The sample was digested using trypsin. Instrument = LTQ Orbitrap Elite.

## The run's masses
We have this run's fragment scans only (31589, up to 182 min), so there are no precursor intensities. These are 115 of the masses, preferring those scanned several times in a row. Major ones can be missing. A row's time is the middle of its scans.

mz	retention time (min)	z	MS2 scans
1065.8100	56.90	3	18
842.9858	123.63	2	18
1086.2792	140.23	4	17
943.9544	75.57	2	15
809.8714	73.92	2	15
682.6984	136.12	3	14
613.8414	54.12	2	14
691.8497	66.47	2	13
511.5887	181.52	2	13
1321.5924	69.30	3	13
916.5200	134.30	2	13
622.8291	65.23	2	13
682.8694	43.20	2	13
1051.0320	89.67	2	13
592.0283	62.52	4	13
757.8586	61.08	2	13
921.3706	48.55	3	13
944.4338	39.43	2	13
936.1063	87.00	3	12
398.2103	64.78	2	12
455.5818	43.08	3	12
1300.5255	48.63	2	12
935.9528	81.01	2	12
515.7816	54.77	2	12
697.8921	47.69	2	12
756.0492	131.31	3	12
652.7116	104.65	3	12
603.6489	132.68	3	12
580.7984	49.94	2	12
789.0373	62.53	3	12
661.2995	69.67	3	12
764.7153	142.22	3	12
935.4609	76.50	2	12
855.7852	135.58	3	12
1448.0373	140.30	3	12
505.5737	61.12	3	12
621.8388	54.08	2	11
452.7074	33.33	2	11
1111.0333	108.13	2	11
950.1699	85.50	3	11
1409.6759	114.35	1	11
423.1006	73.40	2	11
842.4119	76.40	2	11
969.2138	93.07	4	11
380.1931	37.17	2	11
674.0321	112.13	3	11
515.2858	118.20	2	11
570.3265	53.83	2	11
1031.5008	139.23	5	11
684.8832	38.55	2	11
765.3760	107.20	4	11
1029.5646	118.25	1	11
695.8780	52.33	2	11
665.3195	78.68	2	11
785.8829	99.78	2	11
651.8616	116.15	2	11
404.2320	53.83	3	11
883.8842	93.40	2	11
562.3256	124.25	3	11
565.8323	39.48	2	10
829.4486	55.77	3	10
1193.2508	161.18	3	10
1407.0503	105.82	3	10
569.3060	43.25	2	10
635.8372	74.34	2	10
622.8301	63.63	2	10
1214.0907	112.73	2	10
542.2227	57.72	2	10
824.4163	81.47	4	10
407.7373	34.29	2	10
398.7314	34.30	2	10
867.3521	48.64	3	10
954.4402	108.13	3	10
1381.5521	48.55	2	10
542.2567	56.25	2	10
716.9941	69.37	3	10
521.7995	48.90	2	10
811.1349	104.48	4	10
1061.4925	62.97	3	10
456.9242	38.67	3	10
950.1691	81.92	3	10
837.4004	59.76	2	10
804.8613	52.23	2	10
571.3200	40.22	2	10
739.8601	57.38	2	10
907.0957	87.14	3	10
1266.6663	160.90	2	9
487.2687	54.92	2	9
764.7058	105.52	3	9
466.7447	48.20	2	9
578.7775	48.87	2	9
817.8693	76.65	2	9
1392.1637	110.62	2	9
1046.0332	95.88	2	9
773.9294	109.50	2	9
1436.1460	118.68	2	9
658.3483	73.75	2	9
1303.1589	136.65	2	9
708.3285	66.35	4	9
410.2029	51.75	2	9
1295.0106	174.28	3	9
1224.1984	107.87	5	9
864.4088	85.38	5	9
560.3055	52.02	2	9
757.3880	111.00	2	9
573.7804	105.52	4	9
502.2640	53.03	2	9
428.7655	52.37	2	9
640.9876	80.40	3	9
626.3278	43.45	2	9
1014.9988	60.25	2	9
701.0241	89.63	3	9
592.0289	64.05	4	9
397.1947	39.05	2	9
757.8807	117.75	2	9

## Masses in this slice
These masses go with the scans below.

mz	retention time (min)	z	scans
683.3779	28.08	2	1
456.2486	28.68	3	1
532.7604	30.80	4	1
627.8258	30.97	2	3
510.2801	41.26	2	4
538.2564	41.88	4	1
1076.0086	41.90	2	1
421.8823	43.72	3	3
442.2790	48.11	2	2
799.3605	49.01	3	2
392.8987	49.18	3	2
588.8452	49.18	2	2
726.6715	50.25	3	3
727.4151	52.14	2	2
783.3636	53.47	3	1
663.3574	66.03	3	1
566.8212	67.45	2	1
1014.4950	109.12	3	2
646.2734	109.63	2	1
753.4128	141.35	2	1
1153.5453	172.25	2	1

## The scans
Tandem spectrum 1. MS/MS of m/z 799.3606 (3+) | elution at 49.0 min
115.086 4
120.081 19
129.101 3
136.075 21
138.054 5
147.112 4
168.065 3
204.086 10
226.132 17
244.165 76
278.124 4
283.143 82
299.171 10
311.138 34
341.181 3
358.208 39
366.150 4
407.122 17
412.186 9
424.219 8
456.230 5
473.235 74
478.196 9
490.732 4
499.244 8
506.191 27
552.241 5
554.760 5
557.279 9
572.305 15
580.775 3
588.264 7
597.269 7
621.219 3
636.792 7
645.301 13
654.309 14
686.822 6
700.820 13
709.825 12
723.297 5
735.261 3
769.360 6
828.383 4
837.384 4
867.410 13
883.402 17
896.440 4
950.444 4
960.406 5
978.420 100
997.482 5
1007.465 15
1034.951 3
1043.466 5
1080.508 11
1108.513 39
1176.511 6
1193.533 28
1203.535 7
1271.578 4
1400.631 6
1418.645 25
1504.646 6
Likeliest peptide: FYTGGNARPDNPQPGTC[Trioxidation]VDNPK
Confidence in the match: 90%
Peak labels:
- y_9, 978.42
- a_2, 283.14
- y_2, 244.17
- y_4, 473.24
- y_3, 358.21
- b_2, 311.14
- b_11, 1193.53
- internal PGTC[Trioxidation]V, 506.19
- b_13, 1418.65
- imm(Y), 136.08
- imm(F), 120.08
- internal PGTC[Trioxidation], 407.12
- y_5, 572.31
- b_8, 867.41
- b_13-H2O++, 700.82
- b_13++, 709.83
- b_3, 412.19
- y_11, 1203.54
- b_11++, 597.27
- b_12-H2O++, 636.79
- b_11-H2O++, 588.26
- b_11-NH3, 1176.51
- b_13-H2O, 1400.63
- y_9-H2O, 960.41
- y_20++, 1043.47
- y_6, 723.30
- internal PDNPQ, 552.24
- y_1, 147.11
- b_16-H2O++, 828.38
- b_16++, 837.38
- y_20-NH3++, 1034.95
- y_1-H2O, 129.10
- internal PGTC[Trioxidation]VD, 621.22
- y_3-NH3, 341.18

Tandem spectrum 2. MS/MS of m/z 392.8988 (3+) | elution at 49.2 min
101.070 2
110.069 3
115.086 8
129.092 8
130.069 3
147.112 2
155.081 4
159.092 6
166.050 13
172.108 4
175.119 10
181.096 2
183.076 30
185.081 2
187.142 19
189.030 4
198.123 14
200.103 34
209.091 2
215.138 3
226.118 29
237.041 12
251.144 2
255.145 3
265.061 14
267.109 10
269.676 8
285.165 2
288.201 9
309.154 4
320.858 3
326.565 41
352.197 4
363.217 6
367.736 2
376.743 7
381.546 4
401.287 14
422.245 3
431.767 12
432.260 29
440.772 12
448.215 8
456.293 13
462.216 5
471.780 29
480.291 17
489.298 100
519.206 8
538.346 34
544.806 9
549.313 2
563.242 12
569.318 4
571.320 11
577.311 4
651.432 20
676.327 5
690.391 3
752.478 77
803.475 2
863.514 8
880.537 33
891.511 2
Likeliest peptide: AQPQTIHILR
Confidence in the match: 99%
Peak labels:
- y_8++, 489.30
- y_6, 752.48
- b_2, 200.10
- y_4, 538.35
- y_7, 880.54
- b_2-NH3, 183.08
- internal QP, 226.12
- y_7-NH3++, 432.26
- y_5, 651.43
- y_8-H2O++, 480.29
- y_3, 401.29
- internal QP-CO, 198.12
- y_7++, 440.77
- y_7-H2O++, 431.77
- y_1, 175.12
- y_2, 288.20
- y_4++, 269.68
- y_7-NH3, 863.51
- y_6++, 376.74
- a_2, 172.11
- internal PQTIH, 577.31
- internal TIH, 352.20
- internal TI, 215.14
- imm(H), 110.07
- internal PQTIHI, 690.39
- y_6-H2O++, 367.74
- imm(Q), 101.07

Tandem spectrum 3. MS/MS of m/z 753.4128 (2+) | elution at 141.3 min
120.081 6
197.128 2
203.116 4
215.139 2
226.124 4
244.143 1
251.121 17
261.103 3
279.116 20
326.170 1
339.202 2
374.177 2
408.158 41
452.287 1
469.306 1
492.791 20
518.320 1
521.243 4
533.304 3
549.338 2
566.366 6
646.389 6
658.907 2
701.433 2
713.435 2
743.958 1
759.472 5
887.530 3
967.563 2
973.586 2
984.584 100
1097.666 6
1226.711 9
Likeliest peptide: FMEIPQILSALSR with an M+1 precursor
Confidence in the match: 99%
Peak labels:
- y_9, 984.58
- b_3, 408.16
- b_2, 279.12
- y_9++, 492.79
- a_2, 251.12
- y_11, 1226.71
- y_6, 646.39
- y_10, 1097.67
- imm(F), 120.08
- y_7, 759.47
- b_4, 521.24
- b_2-H2O, 261.10
- y_8, 887.53
- y_5, 533.30
- y_10++, 549.34
- y_9-NH3, 967.56
- internal MEI, 374.18
- internal IPQ, 339.20
- y_2-H2O, 244.14
- internal IPQI, 452.29

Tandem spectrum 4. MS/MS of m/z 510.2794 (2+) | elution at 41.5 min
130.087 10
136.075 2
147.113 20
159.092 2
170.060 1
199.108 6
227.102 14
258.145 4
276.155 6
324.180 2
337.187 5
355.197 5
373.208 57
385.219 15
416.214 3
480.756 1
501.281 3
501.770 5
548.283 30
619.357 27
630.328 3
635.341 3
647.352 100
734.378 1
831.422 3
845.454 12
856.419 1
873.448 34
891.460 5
Likeliest peptide: RLDYVPEK
Confidence in the match: 99%
Peak labels:
- b_5, 647.35
- y_3, 373.21
- b_7, 873.45
- b_4, 548.28
- a_5, 619.36
- y_1, 147.11
- b_3, 385.22
- internal PE, 227.10
- a_7, 845.45
- y_1-NH3, 130.09
- y_2, 276.16
- internal PE-CO, 199.11
- y_3-H2O, 355.20
- precursor-NH3++, 501.77
- y_2-H2O, 258.15
- b_5-NH3, 630.33
- y_5, 635.34
- b_5++, 324.18
- imm(Y), 136.08
- b_7-NH3, 856.42

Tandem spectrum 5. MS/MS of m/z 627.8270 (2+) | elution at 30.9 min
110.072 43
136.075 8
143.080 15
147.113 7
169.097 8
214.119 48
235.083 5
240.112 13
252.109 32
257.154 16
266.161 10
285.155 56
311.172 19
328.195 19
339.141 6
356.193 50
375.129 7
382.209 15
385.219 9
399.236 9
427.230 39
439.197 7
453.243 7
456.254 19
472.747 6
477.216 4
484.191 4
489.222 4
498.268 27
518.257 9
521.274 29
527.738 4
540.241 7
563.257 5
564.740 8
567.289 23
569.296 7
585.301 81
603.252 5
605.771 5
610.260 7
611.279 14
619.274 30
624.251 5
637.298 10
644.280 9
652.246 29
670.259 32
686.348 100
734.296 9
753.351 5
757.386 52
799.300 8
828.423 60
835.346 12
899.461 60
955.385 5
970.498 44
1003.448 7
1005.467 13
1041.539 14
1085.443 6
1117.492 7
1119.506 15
Likeliest peptide: AAAAAAAAPAGGAADK
Confidence in the match: 99%
Peak labels:
- y_8, 686.35
- y_10, 828.42
- y_11, 899.46
- b_4, 285.16
- y_9, 757.39
- b_5, 356.19
- b_3, 214.12
- y_12, 970.50
- b_6, 427.23
- y_13++, 521.27
- b_7, 498.27
- internal AAAP, 311.17
- b_2, 143.08
- y_13, 1041.54
- a_6, 399.24
- y_6, 518.26
- internal AP, 169.10
- y_1, 147.11

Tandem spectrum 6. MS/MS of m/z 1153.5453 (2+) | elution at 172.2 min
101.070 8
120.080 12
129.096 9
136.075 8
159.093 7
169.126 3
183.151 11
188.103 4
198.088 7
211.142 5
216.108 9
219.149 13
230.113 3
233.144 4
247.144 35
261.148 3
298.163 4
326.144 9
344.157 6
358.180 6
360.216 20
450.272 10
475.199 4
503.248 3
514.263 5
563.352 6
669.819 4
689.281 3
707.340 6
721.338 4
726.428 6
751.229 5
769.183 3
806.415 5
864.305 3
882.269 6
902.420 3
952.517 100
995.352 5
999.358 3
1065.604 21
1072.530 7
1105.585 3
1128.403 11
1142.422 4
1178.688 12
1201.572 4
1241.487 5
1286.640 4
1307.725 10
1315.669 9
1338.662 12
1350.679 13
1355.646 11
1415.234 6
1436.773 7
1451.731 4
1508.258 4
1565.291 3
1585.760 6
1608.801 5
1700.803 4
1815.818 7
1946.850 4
Likeliest peptide: VFIMDDC[Methylthio]EELIPEYLGFVK
Confidence in the match: 99%
Peak labels:
- y_8, 952.52
- b_2, 247.14
- y_9, 1065.60
- a_2, 219.15
- y_10, 1178.69
- imm(F), 120.08
- b_9, 1128.40
- y_4, 450.27
- y_11, 1307.73
- imm(Y), 136.08
- y_12, 1436.77
- y_15, 1815.82
- y_6, 726.43
- y_5, 563.35
- internal PEYLGF, 707.34
- y_13, 1585.76
- b_10, 1241.49
- internal IP, 211.14
- y_16, 1946.85
- y_14, 1700.80
- b_8, 999.36
- internal IPEY, 503.25

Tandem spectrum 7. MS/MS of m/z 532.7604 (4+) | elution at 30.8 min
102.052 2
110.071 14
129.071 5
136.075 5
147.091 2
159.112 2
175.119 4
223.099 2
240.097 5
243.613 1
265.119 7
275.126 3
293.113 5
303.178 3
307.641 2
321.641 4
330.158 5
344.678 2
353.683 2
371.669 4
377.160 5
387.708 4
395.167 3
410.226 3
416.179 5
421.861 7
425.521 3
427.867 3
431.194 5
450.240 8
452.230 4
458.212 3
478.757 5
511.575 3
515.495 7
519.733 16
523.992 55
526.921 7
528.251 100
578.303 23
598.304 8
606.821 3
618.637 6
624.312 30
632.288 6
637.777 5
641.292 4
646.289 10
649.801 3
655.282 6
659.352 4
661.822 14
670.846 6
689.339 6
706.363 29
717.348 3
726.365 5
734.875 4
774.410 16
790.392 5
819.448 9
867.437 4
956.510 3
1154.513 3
Likeliest peptide: EQHHQQQQQHIQQFQR
Confidence in the match: 99%
Peak labels:
- precursor-H2O++++, 528.25
- y_14+++, 624.31
- y_5, 706.36
- y_4, 578.30
- imm(H), 110.07
- b_10-H2O++, 646.29
- y_6, 819.45
- y_3, 450.24
- y_9-NH3++, 598.30
- y_10++, 670.85
- b_10++, 655.28
- y_5-NH3, 689.34
- y_7++, 478.76
- y_11-NH3++, 726.37
- b_3-H2O, 377.16
- b_2-H2O, 240.10
- y_12-NH3++, 790.39
- y_1, 175.12
- b_5-H2O++, 321.64
- y_13++, 867.44
- y_11++, 734.88
- b_3, 395.17
- y_9++, 606.82
- y_2, 303.18
- y_7, 956.51
- b_9-H2O, 1154.51
- internal HH, 275.13
- y_6++, 410.23
- y_5++, 353.68

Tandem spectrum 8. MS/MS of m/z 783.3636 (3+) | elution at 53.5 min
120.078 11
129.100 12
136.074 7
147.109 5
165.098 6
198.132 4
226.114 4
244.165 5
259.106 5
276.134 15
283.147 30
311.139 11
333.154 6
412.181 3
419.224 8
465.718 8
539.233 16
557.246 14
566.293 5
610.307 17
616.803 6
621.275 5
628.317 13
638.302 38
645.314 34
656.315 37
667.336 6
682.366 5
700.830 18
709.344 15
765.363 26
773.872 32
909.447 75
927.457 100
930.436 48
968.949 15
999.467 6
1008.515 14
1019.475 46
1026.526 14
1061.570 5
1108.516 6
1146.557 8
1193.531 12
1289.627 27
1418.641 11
Against scan 1, the neutral mass is about 47.99 Da lighter. Recurring here: scan 1's b_2, b_3, b_11, b_13 and y_2. Shifted by that mass, divided by the ion's charge: scan 1's y_9 to 930.44, y_20++ to 1019.48.
Likeliest peptide: FYTGGNARPDNPQPGTCVDNPK
Confidence in the match: 60%
Peak labels:
- y_9, 930.44
- y_20++, 1019.48
- a_2, 283.15
- y_19++, 968.95
- b_11, 1193.53
- y_1-H2O, 129.10
- b_2, 311.14
- b_13, 1418.64
- y_9++, 465.72
- imm(Y), 136.07
- y_2, 244.17
- b_3, 412.18

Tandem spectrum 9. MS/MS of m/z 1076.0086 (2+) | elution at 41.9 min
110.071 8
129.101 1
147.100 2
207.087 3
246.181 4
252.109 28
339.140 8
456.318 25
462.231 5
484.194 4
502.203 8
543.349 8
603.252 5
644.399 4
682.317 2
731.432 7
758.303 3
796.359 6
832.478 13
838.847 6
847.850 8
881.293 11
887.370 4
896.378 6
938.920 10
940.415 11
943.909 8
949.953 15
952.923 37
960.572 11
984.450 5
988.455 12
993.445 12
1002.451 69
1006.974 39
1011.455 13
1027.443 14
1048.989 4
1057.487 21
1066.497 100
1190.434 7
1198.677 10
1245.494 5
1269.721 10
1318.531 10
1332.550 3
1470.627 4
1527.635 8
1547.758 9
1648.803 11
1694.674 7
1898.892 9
Likeliest peptide: HNSYTC[Methylthio]EATHKTSTSPIVK with an M+1 precursor
Confidence in the match: 99%
Peak labels:
- precursor-H2O++, 1066.50
- b_18++, 1002.45
- y_18++, 1006.97
- b_17++, 952.92
- b_2, 252.11
- y_4, 456.32
- y_17++, 949.95
- y_8, 832.48
- b_18-H2O++, 993.45
- y_9, 960.57
- b_7, 881.29
- y_15, 1648.80
- y_12, 1269.72
- y_11, 1198.68
- b_11, 1318.53
- y_17, 1898.89
- y_14, 1547.76
- imm(H), 110.07
- b_3, 339.14
- b_4, 502.20
- b_15++, 847.85
- y_5, 543.35
- b_17-H2O++, 943.91
- y_7, 731.43
- b_15, 1694.67
- b_10, 1190.43
- b_16++, 896.38
- b_15-H2O++, 838.85
- b_5, 603.25
- y_2, 246.18
- y_6, 644.40
- b_16-H2O++, 887.37
- b_4-H2O, 484.19
- y_1-H2O, 129.10

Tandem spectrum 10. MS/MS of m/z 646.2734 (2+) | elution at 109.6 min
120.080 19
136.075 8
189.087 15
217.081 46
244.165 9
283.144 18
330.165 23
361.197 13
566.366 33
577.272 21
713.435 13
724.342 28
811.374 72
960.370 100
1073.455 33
Likeliest peptide: TDLC[Methylthio]SFSEWR with an M+2 precursor
Confidence in the match: 99%
Peak labels:
- y_7, 960.37
- y_6, 811.37
- b_2, 217.08
- y_8, 1073.46
- y_5, 724.34
- b_3, 330.17
- y_4, 577.27
- imm(F), 120.08
- a_2, 189.09
- y_2, 361.20

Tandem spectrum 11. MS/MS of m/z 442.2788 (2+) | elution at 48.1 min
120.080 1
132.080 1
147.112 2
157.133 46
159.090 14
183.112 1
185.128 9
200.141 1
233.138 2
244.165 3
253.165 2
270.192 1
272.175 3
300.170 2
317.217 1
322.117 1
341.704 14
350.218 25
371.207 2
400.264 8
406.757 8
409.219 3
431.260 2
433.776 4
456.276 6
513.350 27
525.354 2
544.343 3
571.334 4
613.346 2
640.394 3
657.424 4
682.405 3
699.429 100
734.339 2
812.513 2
Likeliest peptide: AIWLRPK
Confidence in the match: 99%
Peak labels:
- y_5, 699.43
- a_2, 157.13
- y_4, 513.35
- y_5++, 350.22
- imm(W), 159.09
- y_5-NH3++, 341.70
- b_2, 185.13
- y_3, 400.26
- y_6++, 406.76
- y_2, 244.17
- y_5-NH3, 682.41
- b_5, 640.39
- internal IW-CO, 272.18
- y_1, 147.11
- b_3, 371.21
- internal IW, 300.17
- y_6, 812.51
- internal LR, 270.19

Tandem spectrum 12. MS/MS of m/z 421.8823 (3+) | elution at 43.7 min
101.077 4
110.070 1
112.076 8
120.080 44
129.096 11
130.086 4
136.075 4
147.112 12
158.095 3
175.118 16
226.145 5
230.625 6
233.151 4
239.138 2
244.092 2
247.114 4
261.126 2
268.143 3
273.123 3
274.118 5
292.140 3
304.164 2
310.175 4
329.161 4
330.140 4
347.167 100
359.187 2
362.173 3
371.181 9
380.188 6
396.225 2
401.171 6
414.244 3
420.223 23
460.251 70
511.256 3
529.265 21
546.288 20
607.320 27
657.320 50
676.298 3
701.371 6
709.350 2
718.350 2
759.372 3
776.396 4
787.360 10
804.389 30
Likeliest peptide: QPSTDKFLGDR
Confidence in the match: 75%
Peak labels:
- y_3, 347.17
- y_4, 460.25
- b_6, 657.32
- imm(F), 120.08
- b_7, 804.39
- y_5, 607.32
- internal PSTDK, 529.27
- y_1, 175.12
- b_7-NH3, 787.36
- y_3-NH3, 330.14
- a_7, 776.40
- b_6++, 329.16
- y_9-NH3++, 511.26
- y_1-NH3, 158.10
- y_5++, 304.16

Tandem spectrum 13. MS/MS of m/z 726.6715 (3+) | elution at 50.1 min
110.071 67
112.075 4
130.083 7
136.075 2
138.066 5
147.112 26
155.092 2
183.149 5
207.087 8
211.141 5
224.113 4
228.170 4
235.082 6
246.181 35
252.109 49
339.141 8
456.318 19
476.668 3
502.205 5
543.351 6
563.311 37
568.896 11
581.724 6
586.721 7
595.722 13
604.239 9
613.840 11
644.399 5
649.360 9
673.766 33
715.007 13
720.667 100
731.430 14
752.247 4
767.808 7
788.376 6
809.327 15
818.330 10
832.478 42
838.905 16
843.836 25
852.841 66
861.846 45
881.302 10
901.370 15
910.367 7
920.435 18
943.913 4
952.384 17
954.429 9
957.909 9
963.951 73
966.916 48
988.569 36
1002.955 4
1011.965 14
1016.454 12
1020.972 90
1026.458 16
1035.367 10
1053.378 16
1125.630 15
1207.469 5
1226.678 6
Likeliest peptide: HNSYTC[Methylthio]EATHK[Formyl]TSTSPIVK
Confidence in the match: 90%
Peak labels:
- precursor-H2O+++, 720.67
- y_18++, 1020.97
- y_17++, 963.95
- imm(H), 110.07
- b_15-H2O++, 852.84
- b_2, 252.11
- b_17++, 966.92
- b_15++, 861.85
- y_8, 832.48
- y_10++, 563.31
- y_9, 988.57
- y_2, 246.18
- b_11++, 673.77
- y_1, 147.11
- y_4, 456.32
- y_16++, 920.44
- y_15++, 838.91
- b_9, 1053.38
- b_16-H2O++, 901.37
- y_10, 1125.63
- b_14-H2O++, 809.33
- y_18-H2O++, 1011.97
- y_7, 731.43
- b_10++, 595.72
- b_18++, 1016.45
- y_11++, 613.84
- b_9-H2O, 1035.37
- b_14++, 818.33
- b_17-H2O++, 957.91
- y_12++, 649.36
- b_3, 339.14
- b_13++, 767.81
- b_16++, 910.37
- b_10-H2O++, 586.72
- y_11, 1226.68
- y_14++, 788.38
- b_2-NH3, 235.08
- y_5, 543.35
- b_4, 502.21
- y_6, 644.40
- a_2, 224.11
- b_6, 752.25
- y_2-H2O, 228.17
- b_8++, 476.67
- imm(Y), 136.08

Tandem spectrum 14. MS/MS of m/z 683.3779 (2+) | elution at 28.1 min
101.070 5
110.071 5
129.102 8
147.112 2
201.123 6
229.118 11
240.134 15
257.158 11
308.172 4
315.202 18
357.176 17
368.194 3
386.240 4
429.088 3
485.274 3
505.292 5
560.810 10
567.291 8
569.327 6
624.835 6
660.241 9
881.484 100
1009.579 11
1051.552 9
Likeliest peptide: VEQKPAAQQAPAK
Confidence in the match: 99%
Peak labels:
- y_9, 881.48
- y_3, 315.20
- b_3, 357.18
- internal PAA, 240.13
- internal QK, 257.16
- b_2, 229.12
- y_10, 1009.58
- y_11-NH3++, 560.81
- b_10, 1051.55
- internal PAAQQA, 567.29
- y_1-H2O, 129.10
- y_12-H2O++, 624.84
- a_2, 201.12
- y_11++, 569.33
- y_10++, 505.29
- imm(Q), 101.07
- y_4, 386.24
- b_4, 485.27
- internal PAAQ, 368.19
- y_1, 147.11

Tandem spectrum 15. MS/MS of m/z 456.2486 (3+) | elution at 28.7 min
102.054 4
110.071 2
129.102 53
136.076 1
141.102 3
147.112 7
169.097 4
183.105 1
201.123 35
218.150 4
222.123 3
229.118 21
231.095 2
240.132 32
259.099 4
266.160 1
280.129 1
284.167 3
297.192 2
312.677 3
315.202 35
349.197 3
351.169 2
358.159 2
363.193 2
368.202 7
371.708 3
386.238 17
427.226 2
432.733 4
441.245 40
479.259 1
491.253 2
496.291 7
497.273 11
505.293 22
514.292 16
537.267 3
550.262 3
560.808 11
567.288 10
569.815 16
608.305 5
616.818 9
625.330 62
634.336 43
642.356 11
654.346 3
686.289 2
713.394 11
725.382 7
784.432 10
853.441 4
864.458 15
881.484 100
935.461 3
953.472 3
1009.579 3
Relative to scan 14, the neutral mass is about 0.98 Da heavier. Shared peaks include scan 14's b_2, y_1, y_3, y_4, y_9, y_10 and y_10++. Shifted by that mass, divided by the ion's charge: that scan's b_3 to 358.16, y_11++ to 569.82.
Likeliest peptide: VEQ[Deamidated]KPAAQQAPAK
Confidence in the match: 99%
Peak labels:
- y_9, 881.48
- y_6-NH3, 625.33
- y_1-H2O, 129.10
- y_12++, 634.34
- y_9++, 441.25
- y_3, 315.20
- a_2, 201.12
- internal PAA, 240.13
- y_10++, 505.29
- b_2, 229.12
- y_4, 386.24
- y_11++, 569.82
- y_9-NH3, 864.46
- y_7, 713.39
- y_5-NH3, 497.27
- y_6, 642.36
- internal PAAQQA, 567.29
- y_8, 784.43
- y_1, 147.11
- b_7, 725.38
- internal PA, 169.10
- b_8, 853.44
- y_2, 218.15
- y_9-NH3++, 432.73
- imm(E), 102.05
- b_6, 654.35
- internal PA-CO, 141.10
- y_10, 1009.58
- y_3-H2O, 297.19
- b_9++, 491.25
- b_3, 358.16
- b_8++, 427.23
- b_7++, 363.19

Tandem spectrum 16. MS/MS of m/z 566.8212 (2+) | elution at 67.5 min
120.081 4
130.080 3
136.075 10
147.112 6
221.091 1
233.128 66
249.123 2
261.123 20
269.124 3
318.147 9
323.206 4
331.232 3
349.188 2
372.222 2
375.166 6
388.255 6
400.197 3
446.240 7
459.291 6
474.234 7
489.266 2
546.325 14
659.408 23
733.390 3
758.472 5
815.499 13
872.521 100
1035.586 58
Likeliest peptide: PYGGVLSAGALK
Confidence in the match: 50%
Not ruled out: PYGGVISAGALK - 50%
The I/L forms fit the peaks equally well.
Peak labels, assuming the first:
- y_10, 872.52
- a_2, 233.13
- y_11, 1035.59
- y_7, 659.41
- b_2, 261.12
- y_6, 546.33
- y_9, 815.50
- imm(Y), 136.08
- b_3, 318.15
- a_5, 446.24
- b_5, 474.23
- y_5, 459.29
- y_4, 388.26
- b_4, 375.17
- y_1, 147.11
- y_8, 758.47
- y_3, 331.23
- internal YG, 221.09

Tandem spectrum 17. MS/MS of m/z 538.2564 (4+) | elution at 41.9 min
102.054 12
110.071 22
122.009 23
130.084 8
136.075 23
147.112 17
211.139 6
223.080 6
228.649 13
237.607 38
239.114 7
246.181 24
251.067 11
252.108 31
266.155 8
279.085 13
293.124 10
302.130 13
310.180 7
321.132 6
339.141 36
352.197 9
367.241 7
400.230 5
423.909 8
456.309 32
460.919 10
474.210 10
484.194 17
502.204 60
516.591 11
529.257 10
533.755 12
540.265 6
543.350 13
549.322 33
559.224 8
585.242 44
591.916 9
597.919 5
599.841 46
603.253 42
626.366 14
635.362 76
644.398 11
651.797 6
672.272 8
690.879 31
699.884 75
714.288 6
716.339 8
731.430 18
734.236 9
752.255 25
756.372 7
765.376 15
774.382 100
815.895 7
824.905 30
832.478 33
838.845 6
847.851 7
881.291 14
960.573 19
Compared with scan 13, this peptide measures about 28.00 Da lighter. Shared peaks include scan 13's b_4, b_6, y_1, y_2, y_5, y_6, y_7 and y_8. Moved by the same mass, divided by the ion's charge: scan 13's b_15++ to 847.85, y_9 to 960.57, y_10++ to 549.32, y_11++ to 599.84, y_12++ to 635.36.
Likeliest peptide: HNSYTC[Methylthio]EATHKTSTSPIVK
Confidence in the match: 99%
Peak labels:
- y_14++, 774.38
- y_12++, 635.36
- y_13++, 699.88
- b_4, 502.20
- y_11++, 599.84
- b_5-H2O, 585.24
- b_5, 603.25
- b_3, 339.14
- y_8, 832.48
- y_10++, 549.32
- y_13-H2O++, 690.88
- b_2, 252.11
- y_15++, 824.91
- b_6, 752.26
- y_2, 246.18
- imm(Y), 136.08
- imm(H), 110.07
- y_9, 960.57
- y_7, 731.43
- b_4-H2O, 484.19
- y_1, 147.11
- y_14-H2O++, 765.38
- b_7, 881.29
- y_5, 543.35
- b_5++, 302.13
- precursor-H2O++++, 533.76
- imm(E), 102.05
- y_6, 644.40
- y_14+++, 516.59
- b_5-H2O++, 293.12
- a_4, 474.21
- b_6-H2O, 734.24
- y_12+++, 423.91
- y_1-NH3, 130.08
- y_15-H2O++, 815.90
- b_15++, 847.85
- internal TH, 239.11
- b_3-H2O, 321.13
- b_15-H2O++, 838.85
- y_11+++, 400.23
- b_16+++, 597.92

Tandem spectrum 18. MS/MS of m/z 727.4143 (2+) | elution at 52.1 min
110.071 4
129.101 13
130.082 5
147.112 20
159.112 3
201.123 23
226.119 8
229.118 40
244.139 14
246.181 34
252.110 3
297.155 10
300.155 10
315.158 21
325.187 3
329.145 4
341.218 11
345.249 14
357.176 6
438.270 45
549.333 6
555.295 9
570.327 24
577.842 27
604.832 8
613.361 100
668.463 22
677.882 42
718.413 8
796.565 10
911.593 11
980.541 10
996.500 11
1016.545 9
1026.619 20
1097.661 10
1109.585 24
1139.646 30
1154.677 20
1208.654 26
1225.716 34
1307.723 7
Likeliest peptide: VEAGADDKPIIVVK
Confidence in the match: 50%
Not ruled out: VEAGADDKPLIVVK - 50%
The I/L forms fit the peaks equally well.
Peak labels, assuming the first:
- y_12++, 613.36
- y_13++, 677.88
- b_2, 229.12
- y_12, 1225.72
- y_2, 246.18
- y_11++, 577.84
- b_12, 1208.65
- b_11, 1109.59
- a_2, 201.12
- y_6, 668.46
- y_1, 147.11
- y_11, 1154.68
- y_9, 1026.62
- y_3, 345.25
- y_1-H2O, 129.10
- b_10, 996.50
- y_8, 911.59
- b_3, 300.16
- y_7, 796.57
- y_10, 1097.66
- b_11++, 555.30
- precursor-H2O++, 718.41
- b_12++, 604.83
- b_13, 1307.72
- y_10++, 549.33
- b_4, 357.18
- internal EAGA, 329.15

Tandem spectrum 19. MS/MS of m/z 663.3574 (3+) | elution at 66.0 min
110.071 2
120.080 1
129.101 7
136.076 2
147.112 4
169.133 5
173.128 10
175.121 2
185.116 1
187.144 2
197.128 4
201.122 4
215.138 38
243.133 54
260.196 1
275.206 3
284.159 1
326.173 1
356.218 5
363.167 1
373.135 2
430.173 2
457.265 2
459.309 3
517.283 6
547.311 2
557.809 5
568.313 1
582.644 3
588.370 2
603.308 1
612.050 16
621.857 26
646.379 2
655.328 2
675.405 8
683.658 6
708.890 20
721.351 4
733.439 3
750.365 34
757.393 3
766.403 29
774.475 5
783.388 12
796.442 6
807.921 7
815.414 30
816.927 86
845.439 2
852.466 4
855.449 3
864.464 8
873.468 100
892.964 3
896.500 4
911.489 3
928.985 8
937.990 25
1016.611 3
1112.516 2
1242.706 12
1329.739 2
Likeliest peptide: LEITDSSPEK[GG]VSEALKK
Confidence in the match: 90%
Peak labels:
- y_15++, 873.47
- y_14++, 816.93
- b_2, 243.13
- a_2, 215.14
- y_13++, 766.40
- y_10++, 621.86
- y_16++, 937.99
- y_12++, 708.89
- y_10, 1242.71
- y_6, 675.41
- y_16-H2O++, 928.99
- y_15-H2O++, 864.46
- y_14-H2O++, 807.92
- y_1-H2O, 129.10
- y_7, 774.48
- b_3, 356.22
- y_1, 147.11
- y_2, 275.21
- y_15+++, 582.64
- y_8, 1016.61
- y_13-H2O++, 757.39
- y_11, 1329.74
- b_4, 457.27
- y_5, 588.37
- internal PEK[GG]V, 568.31

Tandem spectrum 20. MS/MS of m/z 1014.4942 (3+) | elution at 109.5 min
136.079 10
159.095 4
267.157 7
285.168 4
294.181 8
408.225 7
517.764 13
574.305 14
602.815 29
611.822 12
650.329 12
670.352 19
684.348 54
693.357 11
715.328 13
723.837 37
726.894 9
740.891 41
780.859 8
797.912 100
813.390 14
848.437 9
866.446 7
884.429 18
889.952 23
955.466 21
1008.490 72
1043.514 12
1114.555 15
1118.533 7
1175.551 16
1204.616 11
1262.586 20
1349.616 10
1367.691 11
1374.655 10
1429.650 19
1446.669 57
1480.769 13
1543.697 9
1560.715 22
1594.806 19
Likeliest peptide: QRPGQGLEWIGDIYPGSGSTNYNEKFK
Confidence in the match: 35%
Peak labels:
- precursor-H2O+++, 1008.49
- b_11-H2O++, 602.82
- b_10-H2O++, 574.31
- b_9-H2O++, 517.76
- y_8, 1043.51
- b_11++, 611.82
- b_11-H2O, 1204.62
- b_25++, 1374.66
- b_8-H2O, 848.44
- y_2, 294.18
- b_2-H2O, 267.16
- b_8, 866.45
- b_2, 285.17

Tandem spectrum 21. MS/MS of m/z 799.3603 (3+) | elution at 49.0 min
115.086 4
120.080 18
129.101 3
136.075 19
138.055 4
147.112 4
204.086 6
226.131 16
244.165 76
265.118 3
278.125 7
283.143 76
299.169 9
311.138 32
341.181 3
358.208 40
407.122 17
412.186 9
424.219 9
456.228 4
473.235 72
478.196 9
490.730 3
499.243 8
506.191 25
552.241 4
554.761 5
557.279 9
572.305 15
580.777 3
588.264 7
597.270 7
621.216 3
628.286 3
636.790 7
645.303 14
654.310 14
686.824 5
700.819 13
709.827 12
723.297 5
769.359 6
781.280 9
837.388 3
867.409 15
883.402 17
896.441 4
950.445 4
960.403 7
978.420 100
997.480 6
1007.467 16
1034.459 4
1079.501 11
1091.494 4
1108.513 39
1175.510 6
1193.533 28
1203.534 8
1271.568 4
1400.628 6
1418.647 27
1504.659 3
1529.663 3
The same precursor as scan 1 and at about the same time. Shared peaks include that scan's y_1, y_2, y_3, y_4, y_5, y_6, y_9 and y_11.
Likeliest peptide: FYTGGNARPDNPQPGTC[Trioxidation]VDNPK
Confidence in the match: 90%
Peak labels:
- y_9, 978.42
- a_2, 283.14
- y_2, 244.17
- y_4, 473.24
- y_3, 358.21
- b_2, 311.14
- b_11, 1193.53
- b_13, 1418.65
- internal PGTC[Trioxidation]V, 506.19
- imm(Y), 136.08
- imm(F), 120.08
- internal PGTC[Trioxidation], 407.12
- y_5, 572.31
- b_8, 867.41
- b_13-H2O++, 700.82
- b_13++, 709.83
- b_3, 412.19
- y_11, 1203.53
- b_12-H2O++, 636.79
- b_11-H2O++, 588.26
- b_11++, 597.27
- y_9-H2O, 960.40
- b_13-H2O, 1400.63
- y_6, 723.30
- internal PDNPQ, 552.24
- y_20-H2O++, 1034.46
- y_1, 147.11
- internal YT, 265.12
- y_14, 1529.66
- internal PGTC[Trioxidation]VD, 621.22
- y_1-H2O, 129.10
- b_16++, 837.39
- y_3-NH3, 341.18

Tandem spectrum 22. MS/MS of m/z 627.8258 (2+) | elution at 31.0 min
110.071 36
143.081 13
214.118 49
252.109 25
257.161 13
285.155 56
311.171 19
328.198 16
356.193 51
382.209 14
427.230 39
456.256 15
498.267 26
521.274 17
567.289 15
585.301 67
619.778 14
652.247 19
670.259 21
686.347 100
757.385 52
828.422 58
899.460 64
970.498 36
The same precursor as scan 5 and at about the same time. Shared peaks include scan 5's b_6, b_7, y_8, y_9, y_10, y_11, y_12 and y_13++.
Likeliest peptide: AAAAAAAAPAGGAADK
Confidence in the match: 90%
Peak labels:
- y_8, 686.35
- y_11, 899.46
- y_10, 828.42
- b_4, 285.16
- y_9, 757.39
- b_5, 356.19
- b_3, 214.12
- b_6, 427.23
- y_12, 970.50
- b_7, 498.27
- internal AAAP, 311.17
- y_13++, 521.27
- a_5, 328.20
- b_2, 143.08
- a_4, 257.16

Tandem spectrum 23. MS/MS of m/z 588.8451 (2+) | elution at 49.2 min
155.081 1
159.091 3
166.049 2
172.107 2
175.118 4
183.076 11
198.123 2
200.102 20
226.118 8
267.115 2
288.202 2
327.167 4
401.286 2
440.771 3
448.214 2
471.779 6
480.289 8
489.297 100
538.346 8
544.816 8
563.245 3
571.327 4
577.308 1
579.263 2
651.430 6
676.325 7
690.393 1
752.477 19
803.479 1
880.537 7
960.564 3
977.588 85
Same neutral mass as scan 2, in a different charge state and at about the same time. The peaks in common include scan 2's y_2, y_3, y_4, y_5, y_6, y_7, y_7++ and y_8++.
Likeliest peptide: AQPQTIHILR
Confidence in the match: 99%
Peak labels:
- y_8++, 489.30
- y_8, 977.59
- b_2, 200.10
- y_6, 752.48
- b_2-NH3, 183.08
- internal QP, 226.12
- y_8-H2O++, 480.29
- y_4, 538.35
- y_9-NH3++, 544.82
- y_7, 880.54
- y_5, 651.43
- internal PQT, 327.17
- y_1, 175.12
- y_8-NH3, 960.56
- y_7++, 440.77
- y_3, 401.29
- internal QP-CO, 198.12
- y_2, 288.20
- a_2, 172.11
- internal PQTIHI, 690.39
- internal PQTIH, 577.31

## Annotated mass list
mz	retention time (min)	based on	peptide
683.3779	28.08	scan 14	VEQKPAAQQAPAK
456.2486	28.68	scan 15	VEQ[Deamidated]KPAAQQAPAK
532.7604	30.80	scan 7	EQHHQQQQQHIQQFQR
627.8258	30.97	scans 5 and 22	AAAAAAAAPAGGAADK
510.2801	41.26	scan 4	RLDYVPEK
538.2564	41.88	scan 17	HNSYTC[Methylthio]EATHKTSTSPIVK
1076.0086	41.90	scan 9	HNSYTC[Methylthio]EATHKTSTSPIVK with an M+1 precursor
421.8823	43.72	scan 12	QPSTDKFLGDR (uncertain)
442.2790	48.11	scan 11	AIWLRPK
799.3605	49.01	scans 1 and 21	FYTGGNARPDNPQPGTC[Trioxidation]VDNPK
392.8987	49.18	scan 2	AQPQTIHILR
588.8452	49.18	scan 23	AQPQTIHILR
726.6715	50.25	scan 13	HNSYTC[Methylthio]EATHK[Formyl]TSTSPIVK
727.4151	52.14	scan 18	VEAGADDKPIIVVK (I or L uncertain)
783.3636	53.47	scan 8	FYTGGNARPDNPQPGTCVDNPK (uncertain)
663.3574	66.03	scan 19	LEITDSSPEK[GG]VSEALKK
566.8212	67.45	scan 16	PYGGVLSAGALK (I or L uncertain)
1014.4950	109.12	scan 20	QRPGQGLEWIGDIYPGSGSTNYNEKFK (only a guess)
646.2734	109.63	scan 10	TDLC[Methylthio]SFSEWR with an M+2 precursor
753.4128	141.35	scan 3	FMEIPQILSALSR with an M+1 precursor
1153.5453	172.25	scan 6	VFIMDDC[Methylthio]EELIPEYLGFVK